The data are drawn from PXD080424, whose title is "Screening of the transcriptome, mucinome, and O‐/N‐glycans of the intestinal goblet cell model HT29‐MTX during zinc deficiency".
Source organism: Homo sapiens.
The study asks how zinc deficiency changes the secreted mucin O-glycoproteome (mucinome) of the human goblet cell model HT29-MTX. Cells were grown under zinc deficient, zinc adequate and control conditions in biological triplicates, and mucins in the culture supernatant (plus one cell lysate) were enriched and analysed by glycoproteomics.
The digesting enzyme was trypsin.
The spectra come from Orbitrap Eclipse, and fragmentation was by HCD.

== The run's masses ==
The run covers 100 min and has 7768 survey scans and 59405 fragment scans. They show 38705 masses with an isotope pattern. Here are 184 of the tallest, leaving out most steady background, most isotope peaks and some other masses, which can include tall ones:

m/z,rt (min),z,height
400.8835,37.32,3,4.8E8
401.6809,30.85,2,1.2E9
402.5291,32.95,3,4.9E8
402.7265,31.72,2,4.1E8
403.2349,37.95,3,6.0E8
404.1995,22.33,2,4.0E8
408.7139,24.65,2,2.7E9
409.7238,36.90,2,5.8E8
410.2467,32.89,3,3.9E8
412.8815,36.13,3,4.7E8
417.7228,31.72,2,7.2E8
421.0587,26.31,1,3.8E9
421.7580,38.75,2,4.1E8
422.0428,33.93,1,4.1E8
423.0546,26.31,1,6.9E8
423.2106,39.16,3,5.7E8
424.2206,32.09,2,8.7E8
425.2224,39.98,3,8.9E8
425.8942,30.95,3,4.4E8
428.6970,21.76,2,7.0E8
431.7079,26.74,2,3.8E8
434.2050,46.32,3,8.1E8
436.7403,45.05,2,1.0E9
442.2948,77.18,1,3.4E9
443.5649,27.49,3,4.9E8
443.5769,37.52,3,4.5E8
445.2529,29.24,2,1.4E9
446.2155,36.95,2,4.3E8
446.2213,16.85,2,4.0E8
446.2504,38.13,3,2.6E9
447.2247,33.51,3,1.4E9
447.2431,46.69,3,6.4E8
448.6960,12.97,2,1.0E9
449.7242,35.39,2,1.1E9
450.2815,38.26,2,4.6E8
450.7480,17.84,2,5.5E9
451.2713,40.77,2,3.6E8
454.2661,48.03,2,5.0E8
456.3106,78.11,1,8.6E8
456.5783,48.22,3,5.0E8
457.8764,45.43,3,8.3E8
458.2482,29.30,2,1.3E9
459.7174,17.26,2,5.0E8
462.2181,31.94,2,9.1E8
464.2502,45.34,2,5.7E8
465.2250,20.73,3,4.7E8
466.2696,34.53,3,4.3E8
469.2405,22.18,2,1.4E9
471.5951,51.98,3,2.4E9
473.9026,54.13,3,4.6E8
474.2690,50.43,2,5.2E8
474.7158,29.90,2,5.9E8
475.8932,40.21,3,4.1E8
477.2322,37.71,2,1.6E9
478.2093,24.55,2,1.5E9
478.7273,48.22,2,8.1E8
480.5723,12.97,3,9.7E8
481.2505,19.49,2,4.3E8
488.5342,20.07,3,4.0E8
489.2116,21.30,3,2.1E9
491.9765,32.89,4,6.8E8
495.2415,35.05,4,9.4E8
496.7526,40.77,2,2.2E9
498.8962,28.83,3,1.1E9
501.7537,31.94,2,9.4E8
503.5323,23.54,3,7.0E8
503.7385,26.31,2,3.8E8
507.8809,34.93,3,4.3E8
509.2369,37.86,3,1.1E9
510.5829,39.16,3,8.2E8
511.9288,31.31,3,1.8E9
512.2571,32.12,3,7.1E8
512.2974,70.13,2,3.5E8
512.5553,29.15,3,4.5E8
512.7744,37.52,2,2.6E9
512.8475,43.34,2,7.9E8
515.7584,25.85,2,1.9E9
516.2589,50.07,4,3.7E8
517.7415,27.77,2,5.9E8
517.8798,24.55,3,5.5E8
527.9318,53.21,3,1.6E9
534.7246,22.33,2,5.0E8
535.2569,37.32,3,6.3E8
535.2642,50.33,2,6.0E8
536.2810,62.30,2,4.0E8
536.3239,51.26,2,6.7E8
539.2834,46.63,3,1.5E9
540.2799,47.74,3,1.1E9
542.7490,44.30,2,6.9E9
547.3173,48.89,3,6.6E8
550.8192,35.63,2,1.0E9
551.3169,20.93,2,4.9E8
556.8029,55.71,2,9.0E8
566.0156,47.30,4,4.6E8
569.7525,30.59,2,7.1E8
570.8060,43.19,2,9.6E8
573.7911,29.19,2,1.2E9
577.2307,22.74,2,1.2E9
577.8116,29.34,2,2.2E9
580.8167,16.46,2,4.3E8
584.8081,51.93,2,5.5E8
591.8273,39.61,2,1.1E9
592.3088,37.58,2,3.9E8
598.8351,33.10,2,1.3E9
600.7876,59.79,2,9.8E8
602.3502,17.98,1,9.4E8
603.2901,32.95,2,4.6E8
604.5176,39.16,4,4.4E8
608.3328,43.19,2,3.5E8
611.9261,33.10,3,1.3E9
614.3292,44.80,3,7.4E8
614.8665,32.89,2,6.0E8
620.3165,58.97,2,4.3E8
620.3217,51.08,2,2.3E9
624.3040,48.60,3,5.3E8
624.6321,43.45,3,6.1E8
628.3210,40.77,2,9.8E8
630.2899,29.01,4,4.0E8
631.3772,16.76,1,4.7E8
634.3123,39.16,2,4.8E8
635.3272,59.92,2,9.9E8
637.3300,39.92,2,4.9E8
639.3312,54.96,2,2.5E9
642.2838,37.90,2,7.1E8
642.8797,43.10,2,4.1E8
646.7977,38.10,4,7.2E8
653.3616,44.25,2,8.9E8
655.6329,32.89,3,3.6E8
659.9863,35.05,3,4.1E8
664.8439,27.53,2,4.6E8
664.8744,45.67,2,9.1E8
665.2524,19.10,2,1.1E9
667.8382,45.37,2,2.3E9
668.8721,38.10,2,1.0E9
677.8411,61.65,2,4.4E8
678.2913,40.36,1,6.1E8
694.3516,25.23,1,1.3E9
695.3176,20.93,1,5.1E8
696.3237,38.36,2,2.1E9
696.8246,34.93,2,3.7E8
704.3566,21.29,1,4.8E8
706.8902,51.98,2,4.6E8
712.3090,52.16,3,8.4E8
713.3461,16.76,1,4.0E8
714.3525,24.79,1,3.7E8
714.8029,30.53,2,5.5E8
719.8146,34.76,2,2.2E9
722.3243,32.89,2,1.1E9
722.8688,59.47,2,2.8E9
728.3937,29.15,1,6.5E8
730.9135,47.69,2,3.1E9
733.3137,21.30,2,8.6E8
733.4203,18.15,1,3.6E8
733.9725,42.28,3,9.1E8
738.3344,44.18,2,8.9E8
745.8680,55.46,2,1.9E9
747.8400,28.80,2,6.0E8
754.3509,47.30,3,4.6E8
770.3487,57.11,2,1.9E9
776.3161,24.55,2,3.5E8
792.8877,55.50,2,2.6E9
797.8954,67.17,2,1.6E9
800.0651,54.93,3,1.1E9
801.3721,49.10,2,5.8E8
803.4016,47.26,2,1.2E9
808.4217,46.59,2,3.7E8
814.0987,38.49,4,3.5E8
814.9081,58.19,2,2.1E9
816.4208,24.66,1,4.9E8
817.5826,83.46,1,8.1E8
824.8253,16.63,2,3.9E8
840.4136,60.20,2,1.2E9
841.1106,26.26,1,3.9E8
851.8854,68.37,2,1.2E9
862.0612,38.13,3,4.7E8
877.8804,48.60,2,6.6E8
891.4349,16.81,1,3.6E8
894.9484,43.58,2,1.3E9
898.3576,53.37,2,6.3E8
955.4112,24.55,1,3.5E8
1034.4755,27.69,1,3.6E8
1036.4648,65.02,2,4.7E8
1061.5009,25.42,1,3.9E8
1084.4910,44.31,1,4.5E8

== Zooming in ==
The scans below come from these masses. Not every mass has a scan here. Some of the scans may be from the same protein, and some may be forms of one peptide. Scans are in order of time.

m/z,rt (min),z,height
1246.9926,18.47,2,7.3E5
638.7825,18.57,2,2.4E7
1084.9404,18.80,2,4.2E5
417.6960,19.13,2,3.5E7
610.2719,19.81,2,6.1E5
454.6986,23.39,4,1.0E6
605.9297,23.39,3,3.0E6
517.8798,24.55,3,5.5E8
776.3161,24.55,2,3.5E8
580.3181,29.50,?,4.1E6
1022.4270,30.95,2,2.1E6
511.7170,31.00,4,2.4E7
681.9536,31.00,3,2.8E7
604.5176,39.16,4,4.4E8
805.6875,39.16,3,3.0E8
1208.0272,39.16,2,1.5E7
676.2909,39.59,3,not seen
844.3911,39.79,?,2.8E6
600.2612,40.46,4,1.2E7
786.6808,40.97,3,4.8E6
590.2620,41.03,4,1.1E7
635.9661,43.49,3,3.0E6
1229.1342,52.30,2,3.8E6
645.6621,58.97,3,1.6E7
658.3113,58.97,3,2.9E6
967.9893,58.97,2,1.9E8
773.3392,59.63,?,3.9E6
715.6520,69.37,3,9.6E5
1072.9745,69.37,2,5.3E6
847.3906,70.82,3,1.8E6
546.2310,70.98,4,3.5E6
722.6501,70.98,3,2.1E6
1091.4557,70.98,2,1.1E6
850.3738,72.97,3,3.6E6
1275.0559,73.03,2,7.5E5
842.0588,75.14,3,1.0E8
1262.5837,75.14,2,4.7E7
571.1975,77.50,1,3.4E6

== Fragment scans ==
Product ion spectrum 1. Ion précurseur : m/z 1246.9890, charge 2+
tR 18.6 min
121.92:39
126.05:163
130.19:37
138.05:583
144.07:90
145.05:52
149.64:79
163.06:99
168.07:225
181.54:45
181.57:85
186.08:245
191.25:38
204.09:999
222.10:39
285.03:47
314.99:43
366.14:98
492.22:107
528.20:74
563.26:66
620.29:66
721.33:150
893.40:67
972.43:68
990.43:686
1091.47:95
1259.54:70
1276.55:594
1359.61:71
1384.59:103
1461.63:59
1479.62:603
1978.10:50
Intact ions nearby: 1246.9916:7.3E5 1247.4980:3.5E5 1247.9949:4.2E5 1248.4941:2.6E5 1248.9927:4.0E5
Peak identities: y4+ 492.22, y5+ +A 563.26, y6+ +G 620.29, y7+ +T 721.33, y10+ +PGD 990.43, y11+ +T 1091.47, y10-H2O+ 972.43, HexNAc fragment 138.05, HexNAc fragment 144.07, HexNAc-2H2O 168.07, HexNAc-H2O 186.08, HexNAc 204.09, HexHexNAc 366.14, Hex2HexNAc 528.20, Y0+ 1276.55, Y1+ 1479.62
Top candidate: N[+1216.4229]ATPGDTGAGC[+57.0215]QK
Probability correct: 90%

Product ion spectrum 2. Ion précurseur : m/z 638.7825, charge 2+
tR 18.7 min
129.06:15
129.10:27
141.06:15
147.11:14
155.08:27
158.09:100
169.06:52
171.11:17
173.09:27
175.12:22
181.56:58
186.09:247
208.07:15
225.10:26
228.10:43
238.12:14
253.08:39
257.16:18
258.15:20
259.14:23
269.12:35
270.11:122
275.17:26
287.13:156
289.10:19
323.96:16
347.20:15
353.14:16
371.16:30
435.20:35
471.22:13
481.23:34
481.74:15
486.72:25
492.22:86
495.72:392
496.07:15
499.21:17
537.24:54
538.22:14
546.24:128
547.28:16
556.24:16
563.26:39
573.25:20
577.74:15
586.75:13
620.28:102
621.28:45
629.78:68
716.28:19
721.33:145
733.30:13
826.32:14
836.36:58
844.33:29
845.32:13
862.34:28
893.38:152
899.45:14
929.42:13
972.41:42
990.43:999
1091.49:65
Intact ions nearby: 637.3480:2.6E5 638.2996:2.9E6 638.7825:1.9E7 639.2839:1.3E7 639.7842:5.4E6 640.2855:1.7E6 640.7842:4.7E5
Peak identities: y1+ +K 147.11, y2+ +Q 275.17, y3+ +C[+57.0215] 435.20, y4+ +G 492.22, y5+ +A 563.26, y6+ +G 620.28, y7+ +T 721.33, y8+ +D 836.36, y9+ +G 893.38, y10+ +P 990.43, y10++ 495.72, y11+ +T 1091.49, y11++ 546.24, b2+ +NA 186.09, b3+ +T 287.13, b6+ +PGD 556.24, y1-H2O+ 129.10, y2-H2O+ 257.16, y2-NH3+ 258.15, y10-H2O+ 972.41, y11-H2O++ 537.24, y12-NH3++ 573.25, b2-NH3+ 169.06, b3-H2O+ 269.12, b3-NH3+ 270.11, b6-H2O+ 538.22, a2+ 158.09, a3+ 259.14, parent-H2O++ 629.78, internal GA 129.06, internal C[+57.0215]Q 289.10, internal TPGD 371.16
Top candidate: NATPGDTGAGC[+57.0215]QK
Probability correct: 99%

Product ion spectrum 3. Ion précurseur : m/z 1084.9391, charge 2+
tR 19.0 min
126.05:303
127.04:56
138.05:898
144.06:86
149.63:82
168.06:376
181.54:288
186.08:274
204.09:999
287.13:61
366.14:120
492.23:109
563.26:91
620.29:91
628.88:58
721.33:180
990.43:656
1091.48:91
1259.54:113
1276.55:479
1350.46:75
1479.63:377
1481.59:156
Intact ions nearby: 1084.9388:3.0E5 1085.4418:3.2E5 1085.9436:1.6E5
Peak identities: y4+ 492.23, y5+ +A 563.26, y6+ +G 620.29, y7+ +T 721.33, y10+ +PGD 990.43, y11+ +T 1091.48, b3+ +NAT 287.13, HexNAc fragment 138.05, HexNAc fragment 144.06, HexNAc-2H2O 168.06, HexNAc-H2O 186.08, HexNAc 204.09, HexHexNAc 366.14, Y0+ 1276.55, Y1+ 1479.63
Top candidate: N[+892.3172]ATPGDTGAGC[+57.0215]QK
Probability correct: 90%

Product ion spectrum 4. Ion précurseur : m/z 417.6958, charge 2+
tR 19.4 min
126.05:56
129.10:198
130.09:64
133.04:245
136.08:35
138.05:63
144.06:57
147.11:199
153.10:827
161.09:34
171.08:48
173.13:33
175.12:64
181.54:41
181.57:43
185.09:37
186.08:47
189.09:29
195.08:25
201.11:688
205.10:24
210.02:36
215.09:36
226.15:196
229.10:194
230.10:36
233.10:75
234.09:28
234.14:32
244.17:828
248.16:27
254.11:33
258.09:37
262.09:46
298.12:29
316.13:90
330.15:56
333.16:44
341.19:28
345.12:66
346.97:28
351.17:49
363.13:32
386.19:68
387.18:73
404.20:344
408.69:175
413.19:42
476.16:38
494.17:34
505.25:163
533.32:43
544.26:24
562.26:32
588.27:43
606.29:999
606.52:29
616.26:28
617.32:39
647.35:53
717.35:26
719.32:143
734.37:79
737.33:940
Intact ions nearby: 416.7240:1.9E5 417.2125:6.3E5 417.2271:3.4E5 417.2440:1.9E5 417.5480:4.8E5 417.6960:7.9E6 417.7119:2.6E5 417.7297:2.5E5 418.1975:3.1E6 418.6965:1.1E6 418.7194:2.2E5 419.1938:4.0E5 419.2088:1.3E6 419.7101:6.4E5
Peak identities: y1+ +K 147.11, y2+ +P 244.17, y3+ +C[+57.0215] 404.20, y4+ +T 505.25, y5+ +T 606.29, y6+ +M 737.33, b2+ +PM 229.10, b3+ +T 330.15, y1-H2O+ 129.10, y1-NH3+ 130.09, y2-H2O+ 226.15, y3-H2O+ 386.19, y3-NH3+ 387.18, y5-H2O+ 588.27, y6-H2O+ 719.32, b4-H2O+ 413.19, a2+ 201.11, parent-H2O++ 408.69, internal MT-CO 205.10, internal MT-H2O 215.09, internal MT 233.10, internal C[+57.0215]P 258.09, internal TC[+57.0215] 262.09, internal MTTC[+57.0215] 494.17, imm C(cam) 133.04
Top candidate: PMTTC[+57.0215]PK
Probability correct: 99%

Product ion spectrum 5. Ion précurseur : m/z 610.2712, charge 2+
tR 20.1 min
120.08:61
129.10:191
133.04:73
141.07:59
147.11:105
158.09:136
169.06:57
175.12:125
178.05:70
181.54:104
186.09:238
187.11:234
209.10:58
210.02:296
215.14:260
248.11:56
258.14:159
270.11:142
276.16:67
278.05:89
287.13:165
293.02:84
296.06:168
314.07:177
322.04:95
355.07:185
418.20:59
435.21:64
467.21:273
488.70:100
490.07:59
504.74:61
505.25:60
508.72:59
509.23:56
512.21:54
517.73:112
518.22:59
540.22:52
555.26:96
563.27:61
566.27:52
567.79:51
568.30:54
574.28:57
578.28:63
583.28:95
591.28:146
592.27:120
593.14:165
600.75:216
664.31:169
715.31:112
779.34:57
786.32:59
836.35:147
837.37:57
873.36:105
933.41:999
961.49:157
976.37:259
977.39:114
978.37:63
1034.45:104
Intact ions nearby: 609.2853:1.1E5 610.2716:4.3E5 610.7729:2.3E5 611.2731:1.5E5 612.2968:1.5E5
Compared with scan 2, the neutral mass is about 57.02 Da lighter. Shared peaks include scan 2's b2+, b3+ and y1+. Shifted by that mass: scan 2's y4+ to 435.21, y7+ to 664.31, y8+ to 779.34, y9+ to 836.35, y10+ to 933.41.
Peak identities: y1+ +K 147.11, y4+ +GCQ 435.21, y7+ +TGA 664.31, y8+ +D 779.34, y9+ +G 836.35, y10+ +P 933.41, y10++ 467.21, y11+ +T 1034.45, y11++ 517.73, b2+ +NA 186.09, b3+ +T 287.13, y1-H2O+ 129.10, y2-NH3+ 258.14, y11-H2O++ 508.72, b2-NH3+ 169.06, b3-NH3+ 270.11, a2+ 158.09
Top candidate: NATPGDTGAGCQK
Probability correct: 99%

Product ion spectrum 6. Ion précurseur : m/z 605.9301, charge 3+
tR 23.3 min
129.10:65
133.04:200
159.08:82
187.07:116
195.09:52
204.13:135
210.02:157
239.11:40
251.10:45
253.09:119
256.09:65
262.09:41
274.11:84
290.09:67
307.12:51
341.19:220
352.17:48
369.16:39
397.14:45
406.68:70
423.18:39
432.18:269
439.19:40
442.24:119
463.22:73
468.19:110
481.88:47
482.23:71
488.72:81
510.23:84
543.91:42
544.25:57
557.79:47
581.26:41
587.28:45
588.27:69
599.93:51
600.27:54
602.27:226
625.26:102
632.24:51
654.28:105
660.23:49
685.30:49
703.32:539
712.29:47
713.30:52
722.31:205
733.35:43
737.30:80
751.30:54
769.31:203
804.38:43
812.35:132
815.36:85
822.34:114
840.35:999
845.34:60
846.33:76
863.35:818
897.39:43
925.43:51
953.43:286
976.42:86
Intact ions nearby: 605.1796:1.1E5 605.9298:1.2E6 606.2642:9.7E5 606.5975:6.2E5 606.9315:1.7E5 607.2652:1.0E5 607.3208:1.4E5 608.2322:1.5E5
Peak identities: y2+ +GK 204.13, y3+ +H 341.19, y4+ +T 442.24, y5+ +C[+57.0215] 602.27, y6+ +T 703.32, y6++ 352.17, y7+ +C[+57.0215] 863.35, y7++ 432.18, y8+ +I 976.42, y8++ 488.72, y13++ 722.31, y15++ +SV 815.36, y15+++ 543.91, b2+ +GE 187.07, b3+ +S 274.11, b5+ +VH 510.23, b6+ +D 625.26, b7+ +S 712.29, b8+ +G 769.31, b9+ +A 840.35, b10+ +I 953.43, y1-H2O+ 129.10, y6-H2O+ 685.30, y7-H2O+ 845.34, y7-NH3+ 846.33, y7-H2O++ 423.18, y13-H2O++ 713.30, b3-H2O+ 256.09, b8-H2O+ 751.30, b9-H2O+ 822.34, a2+ 159.08, a9+ 812.35, a10+ 925.43, parent-H2O+++ 599.93, internal HG 195.09, internal TH 239.11, internal HD 253.09, internal C[+57.0215]T 262.09, internal HDSG 397.14, imm C(cam) 133.04, y15+++ isotope 544.25
Top candidate: GESVHDSGAIC[+57.0215]TC[+57.0215]THGK
Probability correct: 99%

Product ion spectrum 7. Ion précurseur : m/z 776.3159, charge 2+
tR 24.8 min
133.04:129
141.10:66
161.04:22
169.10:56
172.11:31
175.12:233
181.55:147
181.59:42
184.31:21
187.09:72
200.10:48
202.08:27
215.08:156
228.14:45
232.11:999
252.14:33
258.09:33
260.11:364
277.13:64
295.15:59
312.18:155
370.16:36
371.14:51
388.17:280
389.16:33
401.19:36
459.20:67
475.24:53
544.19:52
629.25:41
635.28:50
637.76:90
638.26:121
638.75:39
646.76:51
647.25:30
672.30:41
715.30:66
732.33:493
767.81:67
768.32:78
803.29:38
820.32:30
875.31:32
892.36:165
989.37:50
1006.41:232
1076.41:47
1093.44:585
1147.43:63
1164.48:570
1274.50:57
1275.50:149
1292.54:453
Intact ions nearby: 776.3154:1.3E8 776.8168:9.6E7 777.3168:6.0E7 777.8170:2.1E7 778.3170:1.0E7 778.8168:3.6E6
Peak identities: y1+ +R 175.12, y2+ +H 312.18, y3+ +Y 475.24, y4+ +C[+57.0215] 635.28, y5+ +P 732.33, y6+ +C[+57.0215] 892.36, y7+ +N 1006.41, y8+ +S 1093.44, y9+ +A 1164.48, y10+ +Q 1292.54, y10++ 646.76, b2+ +C[+57.0215]V 260.11, b3+ +Q 388.17, b4+ +A 459.20, b7+ +SNC[+57.0215] 820.32, y2-NH3+ 295.15, y5-NH3+ 715.30, y7-NH3+ 989.37, y8-NH3+ 1076.41, y9-NH3+ 1147.43, y10-H2O+ 1274.50, y10-NH3+ 1275.50, y10-H2O++ 637.76, y10-NH3++ 638.26, b3-H2O+ 370.16, b3-NH3+ 371.14, b7-NH3+ 803.29, a1+ 133.04, a2+ 232.11, parent-NH3++ 767.81, internal QA-CO 172.11, internal QA 200.10, internal SN 202.08, internal VQ 228.14, parent-NH3++ isotope 768.32
Top candidate: C[+57.0215]VQASNC[+57.0215]PC[+57.0215]YHR
Probability correct: 99%

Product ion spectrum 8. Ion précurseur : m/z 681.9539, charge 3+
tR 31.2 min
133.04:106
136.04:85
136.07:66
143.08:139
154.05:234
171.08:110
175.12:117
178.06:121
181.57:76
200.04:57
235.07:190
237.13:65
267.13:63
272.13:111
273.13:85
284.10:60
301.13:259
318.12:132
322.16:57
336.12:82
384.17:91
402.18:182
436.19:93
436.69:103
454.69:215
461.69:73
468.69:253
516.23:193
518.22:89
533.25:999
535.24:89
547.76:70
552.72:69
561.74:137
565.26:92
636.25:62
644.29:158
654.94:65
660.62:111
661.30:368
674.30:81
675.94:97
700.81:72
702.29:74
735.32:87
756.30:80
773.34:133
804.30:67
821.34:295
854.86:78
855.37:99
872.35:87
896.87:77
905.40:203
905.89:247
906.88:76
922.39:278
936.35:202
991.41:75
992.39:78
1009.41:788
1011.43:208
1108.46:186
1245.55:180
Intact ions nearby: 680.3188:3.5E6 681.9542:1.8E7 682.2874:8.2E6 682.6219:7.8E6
Peak identities: y1+ +R 175.12, y3+ +TC[+57.0215] 436.19, y4+ +P 533.25, y4++ 267.13, y5+ +Q 661.30, y6+ +C[+57.0215] 821.34, y7+ +T 922.39, y7++ 461.69, y8+ +S 1009.41, y10+ +HV 1245.55, y12++ +HY 773.34, y13++ +Y 854.86, y14++ +T 905.40, b2+ +SM[+15.9949] 235.07, b3+ +T 336.12, b5+ +YH 636.25, b7+ +YH 936.35, b7++ 468.69, b8++ +V 518.22, b9++ +S 561.74, b12++ +TC[+57.0215]Q 756.30, b14++ +PT 855.37, y2-NH3+ 318.12, y4-NH3+ 516.23, y5-NH3+ 644.29, y6-NH3+ 804.30, y6-H2O++ 402.18, y8-H2O+ 991.41, y8-NH3+ 992.39, y14-NH3++ 896.87, b2-CH4SO+ 171.08, b3-CH4SO+ 272.13, b9-H2O++ 552.72, parent-CH4SO+++ 660.62, parent-H2O+++ 675.94, internal YH-CO 273.13, internal YH 301.13, imm C(cam) 133.04, imm Y 136.07, y14++ isotope 905.89
Top candidate: SM[+15.9949]TYHYHVSTC[+57.0215]QPTC[+57.0215]R
Probability correct: 99%

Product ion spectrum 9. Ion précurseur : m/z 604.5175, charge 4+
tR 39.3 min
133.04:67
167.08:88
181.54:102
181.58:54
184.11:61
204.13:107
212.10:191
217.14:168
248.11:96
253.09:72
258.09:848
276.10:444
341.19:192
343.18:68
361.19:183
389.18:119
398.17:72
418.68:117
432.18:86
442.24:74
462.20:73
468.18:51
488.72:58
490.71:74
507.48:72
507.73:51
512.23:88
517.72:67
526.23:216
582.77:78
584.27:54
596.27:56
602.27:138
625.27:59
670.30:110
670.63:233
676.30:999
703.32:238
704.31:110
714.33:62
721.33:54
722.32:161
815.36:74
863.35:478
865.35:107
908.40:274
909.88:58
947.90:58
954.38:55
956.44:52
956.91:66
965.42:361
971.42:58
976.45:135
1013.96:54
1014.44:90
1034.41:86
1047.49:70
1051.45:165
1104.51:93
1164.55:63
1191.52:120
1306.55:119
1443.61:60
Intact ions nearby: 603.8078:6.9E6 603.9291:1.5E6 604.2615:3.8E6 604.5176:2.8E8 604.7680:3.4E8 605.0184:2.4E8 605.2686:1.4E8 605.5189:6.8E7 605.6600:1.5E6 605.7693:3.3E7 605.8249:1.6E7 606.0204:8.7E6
Against scan 6, the neutral mass is about 599.27 Da heavier. Recurring here: that scan's y5+, y6+, y7+, y7++, y8+, y8++, y13++ and y15++.
Peak identities: y2+ +GK 204.13, y3+ +H 341.19, y4+ +T 442.24, y5+ +C[+57.0215] 602.27, y6+ +T 703.32, y7+ +C[+57.0215] 863.35, y7++ 432.18, y8+ +I 976.45, y8++ 488.72, y9+ +A 1047.49, y10+ +G 1104.51, y11+ +S 1191.52, y11++ 596.27, y12+ +D 1306.55, y13+ +H 1443.61, y13++ 722.32, y15++ +SV 815.36, y17++ +GE 908.40, y18++ +N 965.42, y19++ +P 1013.96, y19+++ 676.30, b3+ +GSM 276.10, b4+ +I 389.18, y5-H2O+ 584.27, y18-NH3++ 956.91, b3-H2O+ 258.09, a3+ 248.11, internal PN-CO 184.11, internal PN 212.10, internal HD 253.09, internal PNGE 398.17, imm C(cam) 133.04
Top candidate: GSMIPNGESVHDSGAIC[+57.0215]TC[+57.0215]THGK
Probability correct: 99%

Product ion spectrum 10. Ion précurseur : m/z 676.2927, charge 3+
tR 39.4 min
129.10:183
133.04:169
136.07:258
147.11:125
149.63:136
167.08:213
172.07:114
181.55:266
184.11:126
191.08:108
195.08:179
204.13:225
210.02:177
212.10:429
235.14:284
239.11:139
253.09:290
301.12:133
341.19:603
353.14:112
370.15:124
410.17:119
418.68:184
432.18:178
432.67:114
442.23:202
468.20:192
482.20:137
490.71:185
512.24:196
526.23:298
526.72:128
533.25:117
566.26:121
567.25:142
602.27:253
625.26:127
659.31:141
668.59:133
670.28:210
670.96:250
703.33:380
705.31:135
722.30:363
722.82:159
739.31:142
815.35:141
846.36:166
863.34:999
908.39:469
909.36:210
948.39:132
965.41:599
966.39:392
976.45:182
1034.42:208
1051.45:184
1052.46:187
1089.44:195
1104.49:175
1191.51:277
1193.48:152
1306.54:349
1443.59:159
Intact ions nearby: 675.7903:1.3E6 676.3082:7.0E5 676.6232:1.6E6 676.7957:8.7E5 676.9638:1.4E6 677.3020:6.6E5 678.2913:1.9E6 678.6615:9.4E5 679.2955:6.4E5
Compared with scan 6, the neutral mass is about 211.09 Da heavier. The peaks in common include that scan's y2+, y3+, y5+, y6+, y7+, y7++, y13++ and y15++. Shifted by that mass: that scan's b9+ to 1051.45 (b11+ here).
Peak identities: y1+ +K 147.11, y2+ +G 204.13, y3+ +H 341.19, y5+ +C[+57.0215]T 602.27, y6+ +T 703.33, y7+ +C[+57.0215] 863.34, y7++ 432.18, y8+ +I 976.45, y10+ +GA 1104.49, y11+ +S 1191.51, y12+ +D 1306.54, y13+ +H 1443.59, y13++ 722.30, y15++ +SV 815.35, y17++ +GE 908.39, y18++ +N 965.41, b2+ +PN 212.10, b8++ 418.68, b10++ +SG 490.71, b11+ +A 1051.45, b11++ 526.23, y1-H2O+ 129.10, b6-H2O+ 566.26, b8-NH3++ 410.17, b11-NH3+ 1034.42, a2+ 184.11, parent-H2O+++ 670.28, internal TH 239.11, internal HD 253.09, imm C(cam) 133.04, b11+ isotope 1052.46
Top candidate: PNGESVHDSGAIC[+57.0215]TC[+57.0215]THGK
Probability correct: 99%

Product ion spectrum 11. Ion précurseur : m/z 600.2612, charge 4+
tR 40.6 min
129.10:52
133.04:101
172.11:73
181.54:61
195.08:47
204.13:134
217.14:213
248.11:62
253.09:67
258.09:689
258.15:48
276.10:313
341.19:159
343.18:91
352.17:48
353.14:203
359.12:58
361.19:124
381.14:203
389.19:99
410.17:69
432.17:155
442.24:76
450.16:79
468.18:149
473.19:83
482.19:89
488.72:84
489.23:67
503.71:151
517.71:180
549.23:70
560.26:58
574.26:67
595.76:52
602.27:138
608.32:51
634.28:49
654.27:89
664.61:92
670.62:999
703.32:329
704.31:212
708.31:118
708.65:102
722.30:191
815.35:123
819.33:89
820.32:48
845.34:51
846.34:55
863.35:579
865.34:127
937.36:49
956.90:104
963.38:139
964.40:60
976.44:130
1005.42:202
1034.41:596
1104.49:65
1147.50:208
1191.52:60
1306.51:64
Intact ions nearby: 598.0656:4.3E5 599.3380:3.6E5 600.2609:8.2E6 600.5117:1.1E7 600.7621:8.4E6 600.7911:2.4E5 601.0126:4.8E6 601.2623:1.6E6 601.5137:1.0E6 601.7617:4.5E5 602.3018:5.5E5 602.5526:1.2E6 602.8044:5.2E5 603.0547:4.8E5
Against scan 9, this peptide measures about 17.03 Da lighter. Shared peaks include that scan's y7+, y7++, y8+, y8++, y10+, y11+, y13++ and y15++. Moved by the same mass, divided by the ion's charge: scan 9's y18++ to 956.90, y19++ to 1005.42, y19+++ to 670.62.
Peak identities: y2+ +GK 204.13, y3+ +H 341.19, y4+ +T 442.24, y5+ +C[+57.0215] 602.27, y6+ +T 703.32, y6++ 352.17, y7+ +C[+57.0215] 863.35, y7++ 432.17, y8+ +I 976.44, y8++ 488.72, y10+ +GA 1104.49, y11+ +S 1191.52, y13++ +HD 722.30, y15++ +SV 815.35, y18++ +N[-17.0265]GE 956.90, y19++ +P 1005.42, y19+++ 670.62, y20+++ +I 708.31, b3+ +GSM 276.10, b4+ +I 389.19, y1-H2O+ 129.10, y7-H2O+ 845.34, y7-NH3+ 846.34, b3-H2O+ 258.09, a3+ 248.11, a4+ 361.19, parent-H2O++++ 595.76, internal HD 253.09, internal PN[-17.0265]GE 381.14, imm C(cam) 133.04
Top candidate: GSMIPN[-17.0265]GESVHDSGAIC[+57.0215]TC[+57.0215]THGK
Probability correct: 70%

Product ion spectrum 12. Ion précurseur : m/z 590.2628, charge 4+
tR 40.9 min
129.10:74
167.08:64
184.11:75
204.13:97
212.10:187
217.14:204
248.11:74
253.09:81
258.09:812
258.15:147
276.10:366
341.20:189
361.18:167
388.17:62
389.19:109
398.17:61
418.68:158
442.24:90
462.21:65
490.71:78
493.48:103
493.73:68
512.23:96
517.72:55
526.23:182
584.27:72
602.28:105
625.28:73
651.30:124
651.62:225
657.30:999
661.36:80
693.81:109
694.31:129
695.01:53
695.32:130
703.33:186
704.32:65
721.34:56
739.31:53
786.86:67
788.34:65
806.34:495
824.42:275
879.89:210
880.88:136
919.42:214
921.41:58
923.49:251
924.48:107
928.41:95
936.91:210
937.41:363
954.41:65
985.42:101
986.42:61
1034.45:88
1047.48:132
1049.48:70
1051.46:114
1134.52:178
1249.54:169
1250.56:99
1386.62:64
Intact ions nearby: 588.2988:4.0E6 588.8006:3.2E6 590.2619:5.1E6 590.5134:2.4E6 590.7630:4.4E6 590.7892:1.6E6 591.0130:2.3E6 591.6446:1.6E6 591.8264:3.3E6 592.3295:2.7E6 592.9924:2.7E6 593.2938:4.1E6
Relative to scan 9, the neutral mass is about 57.02 Da lighter. Shared peaks include that scan's y2+, y3+, y4+, y5+, y6+ and y9+. Moved by the same mass, divided by the ion's charge: scan 9's y17++ to 879.89 (y16++ here).
Peak identities: y2+ +GK 204.13, y3+ +H 341.20, y4+ +T 442.24, y5+ +C[+57.0215] 602.28, y6+ +T 703.33, y9+ +AIC[+57.0215] 1047.48, y16++ 879.89, b11++ 584.27, b5-NH3+ 526.23
Top candidate: SMIPNGESVHDSGAIC[+57.0215]TC[+57.0215]THGK
Probability correct: 90%

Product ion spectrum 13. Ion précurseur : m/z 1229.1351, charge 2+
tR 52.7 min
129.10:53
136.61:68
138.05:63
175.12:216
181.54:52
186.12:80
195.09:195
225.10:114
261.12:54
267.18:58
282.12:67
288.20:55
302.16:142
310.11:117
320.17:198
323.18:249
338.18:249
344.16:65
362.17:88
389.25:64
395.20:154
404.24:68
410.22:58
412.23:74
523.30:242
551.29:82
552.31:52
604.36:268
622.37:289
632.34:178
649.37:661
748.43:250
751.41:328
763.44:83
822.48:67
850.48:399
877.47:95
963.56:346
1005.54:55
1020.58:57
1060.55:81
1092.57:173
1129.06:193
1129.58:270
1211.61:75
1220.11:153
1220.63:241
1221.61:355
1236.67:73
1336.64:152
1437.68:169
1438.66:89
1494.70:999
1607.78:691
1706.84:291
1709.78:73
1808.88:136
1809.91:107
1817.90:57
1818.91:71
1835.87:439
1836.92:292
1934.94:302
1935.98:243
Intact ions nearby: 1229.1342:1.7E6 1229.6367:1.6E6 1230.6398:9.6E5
Peak identities: y1+ +R 175.12, y2+ +I 288.20, y3+ +T 389.25, y4+ +Y 552.31, y5+ +P 649.37, y6+ +V 748.43, y7+ +E 877.47, y8+ +Q 1005.54, y9+ +S 1092.57, y10+ +E 1221.61, y11+ +D 1336.64, y12+ +T 1437.68, y13+ +G 1494.70, y14+ +I 1607.78, y15+ +V 1706.84, y16+ +E 1835.87, y17+ +V 1934.94, y19++ +GK 1060.55, y20++ +H 1129.06, b3+ +LSH 338.18, b4+ +G 395.20, b5+ +K 523.30, b6+ +V 622.37, b7+ +E 751.41, b8+ +V 850.48, b9+ +I 963.56, b10+ +G 1020.58, b12+ +TD 1236.67, b17+ 1808.88, y5-NH3+ 632.34, y16-H2O+ 1817.90, b3-H2O+ 320.17, b6-H2O+ 604.36, a8+ 822.48, parent-H2O++ 1220.11, parent-NH3++ 1220.63, internal GK 186.12, internal HG 195.09, internal SH 225.10, internal PY 261.12, internal SHG 282.12, internal HGK 323.18, internal PYT-H2O 344.16, internal PYT 362.17, internal SHGK 410.22, y16-H2O+ isotope 1818.91
Top candidate: LSHGKVEVIGTDESQEVPYTIR
Probability correct: 99%

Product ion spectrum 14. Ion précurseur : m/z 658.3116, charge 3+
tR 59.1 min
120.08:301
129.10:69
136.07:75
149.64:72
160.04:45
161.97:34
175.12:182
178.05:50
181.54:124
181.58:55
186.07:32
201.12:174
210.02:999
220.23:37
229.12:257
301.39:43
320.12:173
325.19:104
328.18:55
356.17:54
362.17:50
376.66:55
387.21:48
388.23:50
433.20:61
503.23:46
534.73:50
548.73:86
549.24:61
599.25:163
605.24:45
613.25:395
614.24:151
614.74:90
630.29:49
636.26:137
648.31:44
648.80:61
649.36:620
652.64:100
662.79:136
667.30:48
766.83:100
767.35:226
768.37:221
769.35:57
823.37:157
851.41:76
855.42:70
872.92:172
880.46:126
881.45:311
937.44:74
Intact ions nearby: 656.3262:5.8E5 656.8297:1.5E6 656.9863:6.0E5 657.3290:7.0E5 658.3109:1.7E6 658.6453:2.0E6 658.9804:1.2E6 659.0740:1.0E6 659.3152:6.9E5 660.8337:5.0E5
Peak identities: y1+ +R 175.12, y5+ 649.36, y5++ 325.19, y10++ 630.29, y13++ +GTD 766.83, y14++ +I 823.37, y15++ +V 872.92, y16++ +E 937.44, b2+ +VE 229.12, b3+ +V 328.18, a2+ 201.12, parent-NH3+++ 652.64, internal PYT 362.17, imm Y 136.07
Top candidate: VEVIGTDESQEVPYTIR + a calcium ion in place of two protons (+37.947 Da) (site open)
Probability correct: 40%

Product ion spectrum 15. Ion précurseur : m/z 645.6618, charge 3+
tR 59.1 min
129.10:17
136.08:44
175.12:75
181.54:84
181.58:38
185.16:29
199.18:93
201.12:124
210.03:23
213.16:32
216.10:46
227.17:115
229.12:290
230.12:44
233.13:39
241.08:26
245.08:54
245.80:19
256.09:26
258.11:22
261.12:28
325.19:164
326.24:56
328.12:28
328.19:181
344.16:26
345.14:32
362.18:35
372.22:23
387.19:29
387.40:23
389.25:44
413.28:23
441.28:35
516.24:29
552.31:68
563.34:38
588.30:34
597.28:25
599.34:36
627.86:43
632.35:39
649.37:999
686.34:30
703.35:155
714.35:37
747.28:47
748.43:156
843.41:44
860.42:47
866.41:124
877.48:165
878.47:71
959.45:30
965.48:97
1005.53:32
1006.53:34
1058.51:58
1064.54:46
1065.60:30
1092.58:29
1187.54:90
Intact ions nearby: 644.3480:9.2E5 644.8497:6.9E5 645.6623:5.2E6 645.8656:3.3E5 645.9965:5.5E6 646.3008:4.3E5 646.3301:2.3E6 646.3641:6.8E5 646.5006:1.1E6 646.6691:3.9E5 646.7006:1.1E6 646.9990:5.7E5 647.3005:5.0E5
Relative to scan 13, this peptide measures about 522.29 Da lighter. Shared peaks include that scan's y1+, y3+, y4+, y5+, y6+, y7+, y8+ and y9+. Moved by the same mass: that scan's b7+ to 229.12 (b2+ here), b8+ to 328.19 (b3+ here), b9+ to 441.28 (b4+ here).
Peak identities: y1+ +R 175.12, y3+ +TI 389.25, y4+ +Y 552.31, y5+ +P 649.37, y5++ 325.19, y6+ +V 748.43, y7+ +E 877.48, y8+ +Q 1005.53, y9+ +S 1092.58, b2+ +VE 229.12, b3+ +V 328.19, b4+ +I 441.28, b6+ +GT 599.34, b8+ +DE 843.41, b10+ +SQ 1058.51, b11+ +E 1187.54, y3-NH3+ 372.22, y5-NH3+ 632.35, a2+ 201.12, internal VI-CO 185.16, internal VI 213.16, internal SQ 216.10, internal PY-CO 233.13, internal DE 245.08, internal QE 258.11, internal PY 261.12, imm Y 136.08, y8+ isotope 1006.53
Top candidate: VEVIGTDESQEVPYTIR
Probability correct: 99%

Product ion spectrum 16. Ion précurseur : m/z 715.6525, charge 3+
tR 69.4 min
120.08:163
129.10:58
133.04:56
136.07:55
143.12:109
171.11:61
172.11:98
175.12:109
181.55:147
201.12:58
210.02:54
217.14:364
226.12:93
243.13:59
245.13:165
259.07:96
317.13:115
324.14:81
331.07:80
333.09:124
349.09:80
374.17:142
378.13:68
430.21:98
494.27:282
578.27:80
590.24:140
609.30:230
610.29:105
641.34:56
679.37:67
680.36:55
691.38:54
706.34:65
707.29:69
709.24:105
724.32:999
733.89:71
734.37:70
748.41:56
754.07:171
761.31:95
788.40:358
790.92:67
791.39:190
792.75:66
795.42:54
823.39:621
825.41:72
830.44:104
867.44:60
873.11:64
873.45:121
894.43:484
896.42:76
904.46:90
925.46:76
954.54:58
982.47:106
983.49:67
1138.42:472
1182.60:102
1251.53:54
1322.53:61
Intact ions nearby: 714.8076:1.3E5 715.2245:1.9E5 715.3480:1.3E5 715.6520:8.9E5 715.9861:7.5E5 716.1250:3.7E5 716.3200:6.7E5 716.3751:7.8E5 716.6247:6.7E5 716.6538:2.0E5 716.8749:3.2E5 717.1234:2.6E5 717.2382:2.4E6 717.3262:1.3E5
Peak identities: y1+ +R 175.12, y4+ +FAT 494.27, y5+ +D 609.30, y6+ +N[+0.9840] 724.32, y7+ +V 823.39, y8+ +A 894.43, b3+ +VC[+57.0215]G 317.13, b4+ +L 430.21, b5+ +C[+57.0215] 590.24, b7+ +GN 761.31, b10+ +FDD 1138.42, b11+ +I 1251.53, b12+ +A 1322.53, y6-NH3+ 707.29, y11-H2O++ 610.29, internal GL-CO 143.12, internal GL 171.11, internal FDD 378.13, imm F 120.08, imm C(cam) 133.04
Top candidate: VC[+57.0215]GLC[+57.0215]GNFDDIAVN[+0.9840]DFATR
Probability correct: 99%

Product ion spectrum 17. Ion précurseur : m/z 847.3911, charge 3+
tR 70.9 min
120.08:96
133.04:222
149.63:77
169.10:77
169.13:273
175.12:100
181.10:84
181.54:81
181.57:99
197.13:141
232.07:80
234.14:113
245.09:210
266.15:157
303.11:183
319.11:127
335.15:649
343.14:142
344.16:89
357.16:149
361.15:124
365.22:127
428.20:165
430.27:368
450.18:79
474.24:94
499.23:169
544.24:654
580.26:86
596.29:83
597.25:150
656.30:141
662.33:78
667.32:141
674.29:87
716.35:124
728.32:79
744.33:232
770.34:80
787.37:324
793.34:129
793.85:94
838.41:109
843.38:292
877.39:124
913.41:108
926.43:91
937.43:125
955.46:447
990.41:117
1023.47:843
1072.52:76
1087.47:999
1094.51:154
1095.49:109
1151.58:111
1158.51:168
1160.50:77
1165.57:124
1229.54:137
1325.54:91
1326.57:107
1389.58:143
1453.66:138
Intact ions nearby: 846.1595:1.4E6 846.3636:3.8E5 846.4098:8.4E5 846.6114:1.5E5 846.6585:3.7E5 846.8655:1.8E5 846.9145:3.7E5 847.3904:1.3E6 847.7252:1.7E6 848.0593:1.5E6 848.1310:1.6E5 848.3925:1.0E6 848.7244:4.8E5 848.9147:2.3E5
Peak identities: y1+ +R 175.12, y2+ +C[+57.0215] 335.15, y3+ +D 450.18, y4+ +F 597.25, y5+ +F 744.33, y6+ +V 843.38, y7+ +M[+15.9949] 990.41, y8+ +P 1087.47, y8++ 544.24, y9+ +A 1158.51, y10+ +A 1229.54, y11+ +C[+57.0215] 1389.58, y13++ +PV 793.34, y15++ +PA 877.39, b3+ +LSC[+57.0215] 361.15, b4+ +I 474.24, b7+ +GGQ 716.35, b8+ +A 787.37, b10+ +PA 955.46, b12+ +PV 1151.58, y8-CH4SO+ 1023.47, y9-CH4SO+ 1094.51, b3-H2O+ 343.14, b8-NH3+ 770.34, internal PV-CO 169.13, internal PV 197.13, internal C[+57.0215]A 232.07, internal PM[+15.9949] 245.09, internal PAP 266.15, internal C[+57.0215]AA 303.11, internal PM[+15.9949]V 344.16, internal PAPV 365.22, internal APVC[+57.0215] 428.20, internal PVC[+57.0215]AA 499.23, internal PAPVC[+57.0215]A 596.29, imm F 120.08, imm C(cam) 133.04
Top candidate: LSC[+57.0215]IGGQAPAPVC[+57.0215]AAPM[+15.9949]VFFDC[+57.0215]R
Probability correct: 99%

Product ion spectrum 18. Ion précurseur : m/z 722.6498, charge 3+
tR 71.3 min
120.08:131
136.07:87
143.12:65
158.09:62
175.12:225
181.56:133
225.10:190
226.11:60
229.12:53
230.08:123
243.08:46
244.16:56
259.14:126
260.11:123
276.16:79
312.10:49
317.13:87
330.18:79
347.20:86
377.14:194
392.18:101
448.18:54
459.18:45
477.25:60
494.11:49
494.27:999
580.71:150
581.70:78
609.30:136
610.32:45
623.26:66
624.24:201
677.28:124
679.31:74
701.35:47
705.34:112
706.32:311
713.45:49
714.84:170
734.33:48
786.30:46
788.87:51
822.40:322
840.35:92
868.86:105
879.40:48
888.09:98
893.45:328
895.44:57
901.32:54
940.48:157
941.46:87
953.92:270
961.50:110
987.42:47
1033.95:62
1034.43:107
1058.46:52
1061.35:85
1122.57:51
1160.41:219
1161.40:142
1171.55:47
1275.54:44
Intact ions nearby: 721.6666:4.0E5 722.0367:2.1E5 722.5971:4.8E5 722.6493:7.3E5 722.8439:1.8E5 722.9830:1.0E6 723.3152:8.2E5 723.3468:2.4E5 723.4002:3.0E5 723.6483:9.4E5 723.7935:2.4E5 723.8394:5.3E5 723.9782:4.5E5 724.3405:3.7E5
Relative to scan 16, the neutral mass is about 20.99 Da heavier. The peaks in common include scan 16's b3+, y1+, y4+ and y5+.
Peak identities: y1+ +R 175.12, y2+ +T 276.16, y3+ +A 347.20, y4+ +F 494.27, y5+ +D 609.30, y7+ +VN 822.40, y8+ +A 893.45, y15++ 868.86, y17++ +GL 953.92, y18++ +C[+57.0215] 1033.95, b2+ +VC[+57.0215] 260.11, b3+ +G 317.13, b10+ 1160.41, y1-NH3+ 158.09, y2-NH3+ 259.14, y3-NH3+ 330.18, y4-NH3+ 477.25, y6-H2O+ 705.34, y6-NH3+ 706.32, internal DI 229.12, internal ND 230.08, internal NDF 377.14, imm F 120.08
Top candidate: VC[+57.0215]GLC[+57.0215]GNFDDIAVNDFATR plus a sodium ion in place of a proton (+21.982 Da), site not determined
Probability correct: 90%

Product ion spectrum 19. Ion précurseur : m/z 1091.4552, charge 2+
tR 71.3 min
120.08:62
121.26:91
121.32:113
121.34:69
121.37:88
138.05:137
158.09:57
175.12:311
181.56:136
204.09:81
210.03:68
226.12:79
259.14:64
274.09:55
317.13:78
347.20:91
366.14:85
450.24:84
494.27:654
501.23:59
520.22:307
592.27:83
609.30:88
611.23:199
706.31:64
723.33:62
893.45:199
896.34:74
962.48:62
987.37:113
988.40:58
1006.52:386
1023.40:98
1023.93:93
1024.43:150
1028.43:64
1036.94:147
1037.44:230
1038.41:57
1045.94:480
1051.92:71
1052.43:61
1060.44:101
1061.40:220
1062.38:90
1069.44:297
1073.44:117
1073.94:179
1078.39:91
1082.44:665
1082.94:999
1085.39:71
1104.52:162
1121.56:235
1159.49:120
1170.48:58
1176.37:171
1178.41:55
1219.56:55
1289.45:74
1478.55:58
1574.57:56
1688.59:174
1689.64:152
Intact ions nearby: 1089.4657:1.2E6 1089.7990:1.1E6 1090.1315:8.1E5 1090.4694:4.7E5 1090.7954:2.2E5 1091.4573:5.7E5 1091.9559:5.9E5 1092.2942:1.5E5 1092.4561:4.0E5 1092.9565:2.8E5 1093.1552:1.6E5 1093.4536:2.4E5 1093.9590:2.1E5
Against scan 18, the neutral mass is about 15.97 Da heavier. Recurring here: that scan's b3+, y1+, y3+, y4+, y5+ and y8+. Moved by the same mass: that scan's b10+ to 1176.37.
Peak identities: y1+ +R 175.12, y3+ +AT 347.20, y4+ +F 494.27, y5+ +D 609.30, y6+ +N 723.33, y8+ +AV 893.45, y9+ +I 1006.52, y10+ +D[+37.9469] 1159.49, b3+ +VC[+57.0215]G 317.13, b9+ 1023.40, b10+ +D[+37.9469] 1176.37, b11+ +I 1289.45, y1-NH3+ 158.09, y2-NH3+ 259.14, y5-NH3+ 592.27, y6-NH3+ 706.31, parent-H2O++ 1082.44, parent-NH3++ 1082.94, imm F 120.08
Top candidate: VC[+57.0215]GLC[+57.0215]GNFDDIAVNDFATR with a calcium ion in place of two protons (+37.947 Da) (unlocalised)
Probability correct: 90%

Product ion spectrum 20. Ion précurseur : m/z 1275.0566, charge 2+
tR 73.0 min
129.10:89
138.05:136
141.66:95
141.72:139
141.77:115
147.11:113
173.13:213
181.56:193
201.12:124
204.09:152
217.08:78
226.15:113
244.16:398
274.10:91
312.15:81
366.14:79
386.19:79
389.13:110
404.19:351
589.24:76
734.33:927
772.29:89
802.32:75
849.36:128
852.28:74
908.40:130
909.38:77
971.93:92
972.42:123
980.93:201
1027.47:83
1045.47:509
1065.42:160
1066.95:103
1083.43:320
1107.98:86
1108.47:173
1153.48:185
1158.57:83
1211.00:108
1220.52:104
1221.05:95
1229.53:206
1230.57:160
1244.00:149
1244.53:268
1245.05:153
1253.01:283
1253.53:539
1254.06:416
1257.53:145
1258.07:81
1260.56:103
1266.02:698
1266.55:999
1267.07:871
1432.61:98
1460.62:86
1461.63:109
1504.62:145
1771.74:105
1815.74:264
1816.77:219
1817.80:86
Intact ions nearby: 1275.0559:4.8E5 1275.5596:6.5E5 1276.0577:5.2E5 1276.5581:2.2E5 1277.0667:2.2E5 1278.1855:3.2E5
Peak identities: -
Top candidate: unassigned

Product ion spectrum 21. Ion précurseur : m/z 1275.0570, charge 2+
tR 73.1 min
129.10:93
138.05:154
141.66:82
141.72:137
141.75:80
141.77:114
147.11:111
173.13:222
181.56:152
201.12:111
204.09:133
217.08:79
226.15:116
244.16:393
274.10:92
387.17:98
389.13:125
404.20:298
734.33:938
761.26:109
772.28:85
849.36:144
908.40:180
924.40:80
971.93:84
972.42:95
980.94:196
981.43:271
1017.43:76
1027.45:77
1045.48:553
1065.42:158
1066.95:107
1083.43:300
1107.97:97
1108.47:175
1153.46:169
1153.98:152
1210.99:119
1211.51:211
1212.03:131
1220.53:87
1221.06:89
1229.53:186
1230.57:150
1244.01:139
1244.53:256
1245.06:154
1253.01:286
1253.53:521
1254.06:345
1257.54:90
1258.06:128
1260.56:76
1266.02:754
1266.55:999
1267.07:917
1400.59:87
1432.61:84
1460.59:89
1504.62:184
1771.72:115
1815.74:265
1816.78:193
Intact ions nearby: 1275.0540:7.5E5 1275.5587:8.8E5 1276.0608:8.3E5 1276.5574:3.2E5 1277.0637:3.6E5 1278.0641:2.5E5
Peak identities: -
Top candidate: no confident match

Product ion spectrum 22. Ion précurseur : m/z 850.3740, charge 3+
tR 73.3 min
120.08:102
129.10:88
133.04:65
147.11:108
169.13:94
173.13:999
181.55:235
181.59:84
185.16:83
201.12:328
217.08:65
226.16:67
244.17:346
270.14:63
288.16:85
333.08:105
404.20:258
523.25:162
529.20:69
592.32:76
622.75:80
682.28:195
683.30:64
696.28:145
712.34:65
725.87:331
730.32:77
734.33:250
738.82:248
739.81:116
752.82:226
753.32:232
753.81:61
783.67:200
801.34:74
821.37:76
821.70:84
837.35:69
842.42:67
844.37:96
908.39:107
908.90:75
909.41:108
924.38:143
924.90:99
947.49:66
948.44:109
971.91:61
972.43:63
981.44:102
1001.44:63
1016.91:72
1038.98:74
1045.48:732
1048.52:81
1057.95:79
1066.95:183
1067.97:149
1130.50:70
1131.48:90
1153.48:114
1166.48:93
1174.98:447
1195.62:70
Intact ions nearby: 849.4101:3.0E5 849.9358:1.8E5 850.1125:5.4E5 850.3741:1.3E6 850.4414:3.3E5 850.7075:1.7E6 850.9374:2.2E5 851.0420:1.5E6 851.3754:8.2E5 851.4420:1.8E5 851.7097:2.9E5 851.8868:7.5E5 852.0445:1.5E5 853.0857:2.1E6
Peak identities: y1+ +K 147.11, y2+ +P 244.17, y3+ +C[+57.0215] 404.20, y6+ +GC[+57.0215]I 734.33, y8+ +VD 948.44, y9+ +P 1045.48, y9++ 523.25, y19++ 1066.95, y20++ +E 1131.48, y21++ +S 1174.98, y21+++ 783.67, b2+ +SL 201.12, b3+ +S 288.16, y1-H2O+ 129.10, y2-H2O+ 226.16, y19-H2O++ 1057.95, y21-NH3++ 1166.48, b3-H2O+ 270.14, a2+ 173.13, parent-H2O+++ 844.37, internal SE 217.08, internal DGC[+57.0215] 333.08, internal PVDGC[+57.0215] 529.20, imm F 120.08, imm C(cam) 133.04
Top candidate: SLSEGDITC[+57.0215]SVGFIPVDGC[+57.0215]IC[+57.0215]PK with a calcium ion in place of two protons (+37.947 Da); the site is not settled
Probability correct: 40%

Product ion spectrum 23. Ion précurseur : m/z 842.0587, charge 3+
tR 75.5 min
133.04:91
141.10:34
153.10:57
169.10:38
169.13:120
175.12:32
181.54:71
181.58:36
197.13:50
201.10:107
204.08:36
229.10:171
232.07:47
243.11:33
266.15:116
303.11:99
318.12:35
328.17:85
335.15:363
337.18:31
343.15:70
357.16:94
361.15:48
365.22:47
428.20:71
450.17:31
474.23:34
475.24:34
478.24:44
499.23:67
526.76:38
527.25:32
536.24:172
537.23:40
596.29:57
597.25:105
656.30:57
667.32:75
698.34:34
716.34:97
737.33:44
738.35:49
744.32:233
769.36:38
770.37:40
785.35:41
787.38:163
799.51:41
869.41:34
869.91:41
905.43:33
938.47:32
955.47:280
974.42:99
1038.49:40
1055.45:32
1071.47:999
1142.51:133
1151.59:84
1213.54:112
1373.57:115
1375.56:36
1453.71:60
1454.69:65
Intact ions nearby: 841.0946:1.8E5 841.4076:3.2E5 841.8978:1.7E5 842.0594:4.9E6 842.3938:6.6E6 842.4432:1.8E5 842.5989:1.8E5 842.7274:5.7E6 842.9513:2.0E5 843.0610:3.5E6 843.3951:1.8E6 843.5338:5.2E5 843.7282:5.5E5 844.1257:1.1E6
Compared with scan 17, this peptide measures about 16.00 Da lighter. The peaks in common include scan 17's b8+, b10+, b12+, y1+, y2+, y3+, y4+ and y5+. Moved by the same mass, divided by the ion's charge: that scan's y7+ to 974.42, y8+ to 1071.47, y8++ to 536.24, y9+ to 1142.51, y10+ to 1213.54.
Peak identities: y1+ +R 175.12, y2+ +C[+57.0215] 335.15, y3+ +D 450.17, y4+ +F 597.25, y5+ +F 744.32, y7+ +MV 974.42, y8+ +P 1071.47, y8++ 536.24, y9+ +A 1142.51, y10+ +A 1213.54, y11+ +C[+57.0215] 1373.57, y13++ +PV 785.35, y15++ +PA 869.41, b3+ +LSC[+57.0215] 361.15, b7+ 716.34, b8+ +A 787.38, b10+ +PA 955.47, b12+ +PV 1151.59, b15+ +C[+57.0215]AA 1453.71, y2-NH3+ 318.12, b3-H2O+ 343.15, b7-H2O+ 698.34, b8-H2O+ 769.36, internal AP 169.10, internal PV-CO 169.13, internal PV 197.13, internal PM-CO 201.10, internal PM 229.10, internal GGQ 243.11, internal PAP 266.15, internal C[+57.0215]AA 303.11, internal PMV 328.17, internal PVC[+57.0215] 357.16, internal PAPV 365.22, internal PMVF 475.24, internal PVC[+57.0215]AA 499.23, imm C(cam) 133.04
Top candidate: LSC[+57.0215]IGGQAPAPVC[+57.0215]AAPMVFFDC[+57.0215]R
Probability correct: 99%

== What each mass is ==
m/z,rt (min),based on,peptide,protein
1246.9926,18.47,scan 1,N[+1216.4229]ATPGDTGAGC[+57.0215]QK,MUC5AC
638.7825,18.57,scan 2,NATPGDTGAGC[+57.0215]QK,MUC5AC
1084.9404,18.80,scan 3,N[+892.3172]ATPGDTGAGC[+57.0215]QK,MUC5AC
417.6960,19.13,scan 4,PMTTC[+57.0215]PK,MUC5AC
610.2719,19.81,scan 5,NATPGDTGAGCQK,MUC5AC
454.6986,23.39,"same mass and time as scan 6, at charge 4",GESVHDSGAIC[+57.0215]TC[+57.0215]THGK,MUC5AC
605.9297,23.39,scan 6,GESVHDSGAIC[+57.0215]TC[+57.0215]THGK,MUC5AC
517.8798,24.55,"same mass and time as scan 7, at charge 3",C[+57.0215]VQASNC[+57.0215]PC[+57.0215]YHR,MUC5AC
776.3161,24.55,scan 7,C[+57.0215]VQASNC[+57.0215]PC[+57.0215]YHR,MUC5AC
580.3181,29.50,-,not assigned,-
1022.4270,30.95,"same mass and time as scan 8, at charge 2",SM[+15.9949]TYHYHVSTC[+57.0215]QPTC[+57.0215]R,MUC5AC
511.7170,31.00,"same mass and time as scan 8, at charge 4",SM[+15.9949]TYHYHVSTC[+57.0215]QPTC[+57.0215]R,MUC5AC
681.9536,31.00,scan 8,SM[+15.9949]TYHYHVSTC[+57.0215]QPTC[+57.0215]R,MUC5AC
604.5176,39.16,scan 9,GSMIPNGESVHDSGAIC[+57.0215]TC[+57.0215]THGK,MUC5AC
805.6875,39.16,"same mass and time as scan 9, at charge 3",GSMIPNGESVHDSGAIC[+57.0215]TC[+57.0215]THGK,MUC5AC
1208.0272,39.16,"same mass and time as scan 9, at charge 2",GSMIPNGESVHDSGAIC[+57.0215]TC[+57.0215]THGK,MUC5AC
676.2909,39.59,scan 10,PNGESVHDSGAIC[+57.0215]TC[+57.0215]THGK,MUC5AC
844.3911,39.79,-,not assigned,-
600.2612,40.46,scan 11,GSMIPN[-17.0265]GESVHDSGAIC[+57.0215]TC[+57.0215]THGK (uncertain),"MUC5AC, if the peptide is right"
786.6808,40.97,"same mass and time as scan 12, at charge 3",SMIPNGESVHDSGAIC[+57.0215]TC[+57.0215]THGK,MUC5AC
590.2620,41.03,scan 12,SMIPNGESVHDSGAIC[+57.0215]TC[+57.0215]THGK,MUC5AC
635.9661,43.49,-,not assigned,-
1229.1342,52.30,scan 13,LSHGKVEVIGTDESQEVPYTIR,MUC5AC
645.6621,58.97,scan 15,VEVIGTDESQEVPYTIR,MUC5AC
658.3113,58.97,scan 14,"VEVIGTDESQEVPYTIR and a calcium ion in place of two protons (+37.947 Da), position not fixed by the fragments (only a guess)","MUC5AC, if the peptide is right"
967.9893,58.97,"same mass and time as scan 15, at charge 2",VEVIGTDESQEVPYTIR,MUC5AC
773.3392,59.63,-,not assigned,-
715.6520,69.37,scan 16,VC[+57.0215]GLC[+57.0215]GNFDDIAVN[+0.9840]DFATR,MUC5AC
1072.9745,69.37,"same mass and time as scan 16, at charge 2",VC[+57.0215]GLC[+57.0215]GNFDDIAVN[+0.9840]DFATR,MUC5AC
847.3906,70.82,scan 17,LSC[+57.0215]IGGQAPAPVC[+57.0215]AAPM[+15.9949]VFFDC[+57.0215]R,MUC5AC
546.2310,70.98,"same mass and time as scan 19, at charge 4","VC[+57.0215]GLC[+57.0215]GNFDDIAVNDFATR plus a calcium ion in place of two protons (+37.947 Da), site not determined",MUC5AC
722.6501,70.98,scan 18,VC[+57.0215]GLC[+57.0215]GNFDDIAVNDFATR with a sodium ion in place of a proton (+21.982 Da) (unlocalised),MUC5AC
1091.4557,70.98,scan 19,"VC[+57.0215]GLC[+57.0215]GNFDDIAVNDFATR and a calcium ion in place of two protons (+37.947 Da), position not fixed by the fragments",MUC5AC
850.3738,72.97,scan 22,SLSEGDITC[+57.0215]SVGFIPVDGC[+57.0215]IC[+57.0215]PK + a calcium ion in place of two protons (+37.947 Da) (site open) (only a guess),"MUC5AC, if the peptide is right"
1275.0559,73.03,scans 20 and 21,not assigned,-
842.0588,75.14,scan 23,LSC[+57.0215]IGGQAPAPVC[+57.0215]AAPMVFFDC[+57.0215]R,MUC5AC
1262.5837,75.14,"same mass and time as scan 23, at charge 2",LSC[+57.0215]IGGQAPAPVC[+57.0215]AAPMVFFDC[+57.0215]R,MUC5AC
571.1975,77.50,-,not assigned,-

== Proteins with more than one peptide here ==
- Scans 1, 2, 3, 4, 5, 6, 7, 8, 9, 10, 12, 13, 15, 16, 17, 18, 19 and 23: 12 peptides of Mucin-5AC (MUC5AC, P98088). These scans cover residues 700-722, 755-825, 975-996 and 1032-1050 of its 5654 residues. Scans 11, 14 and 22 may belong here too.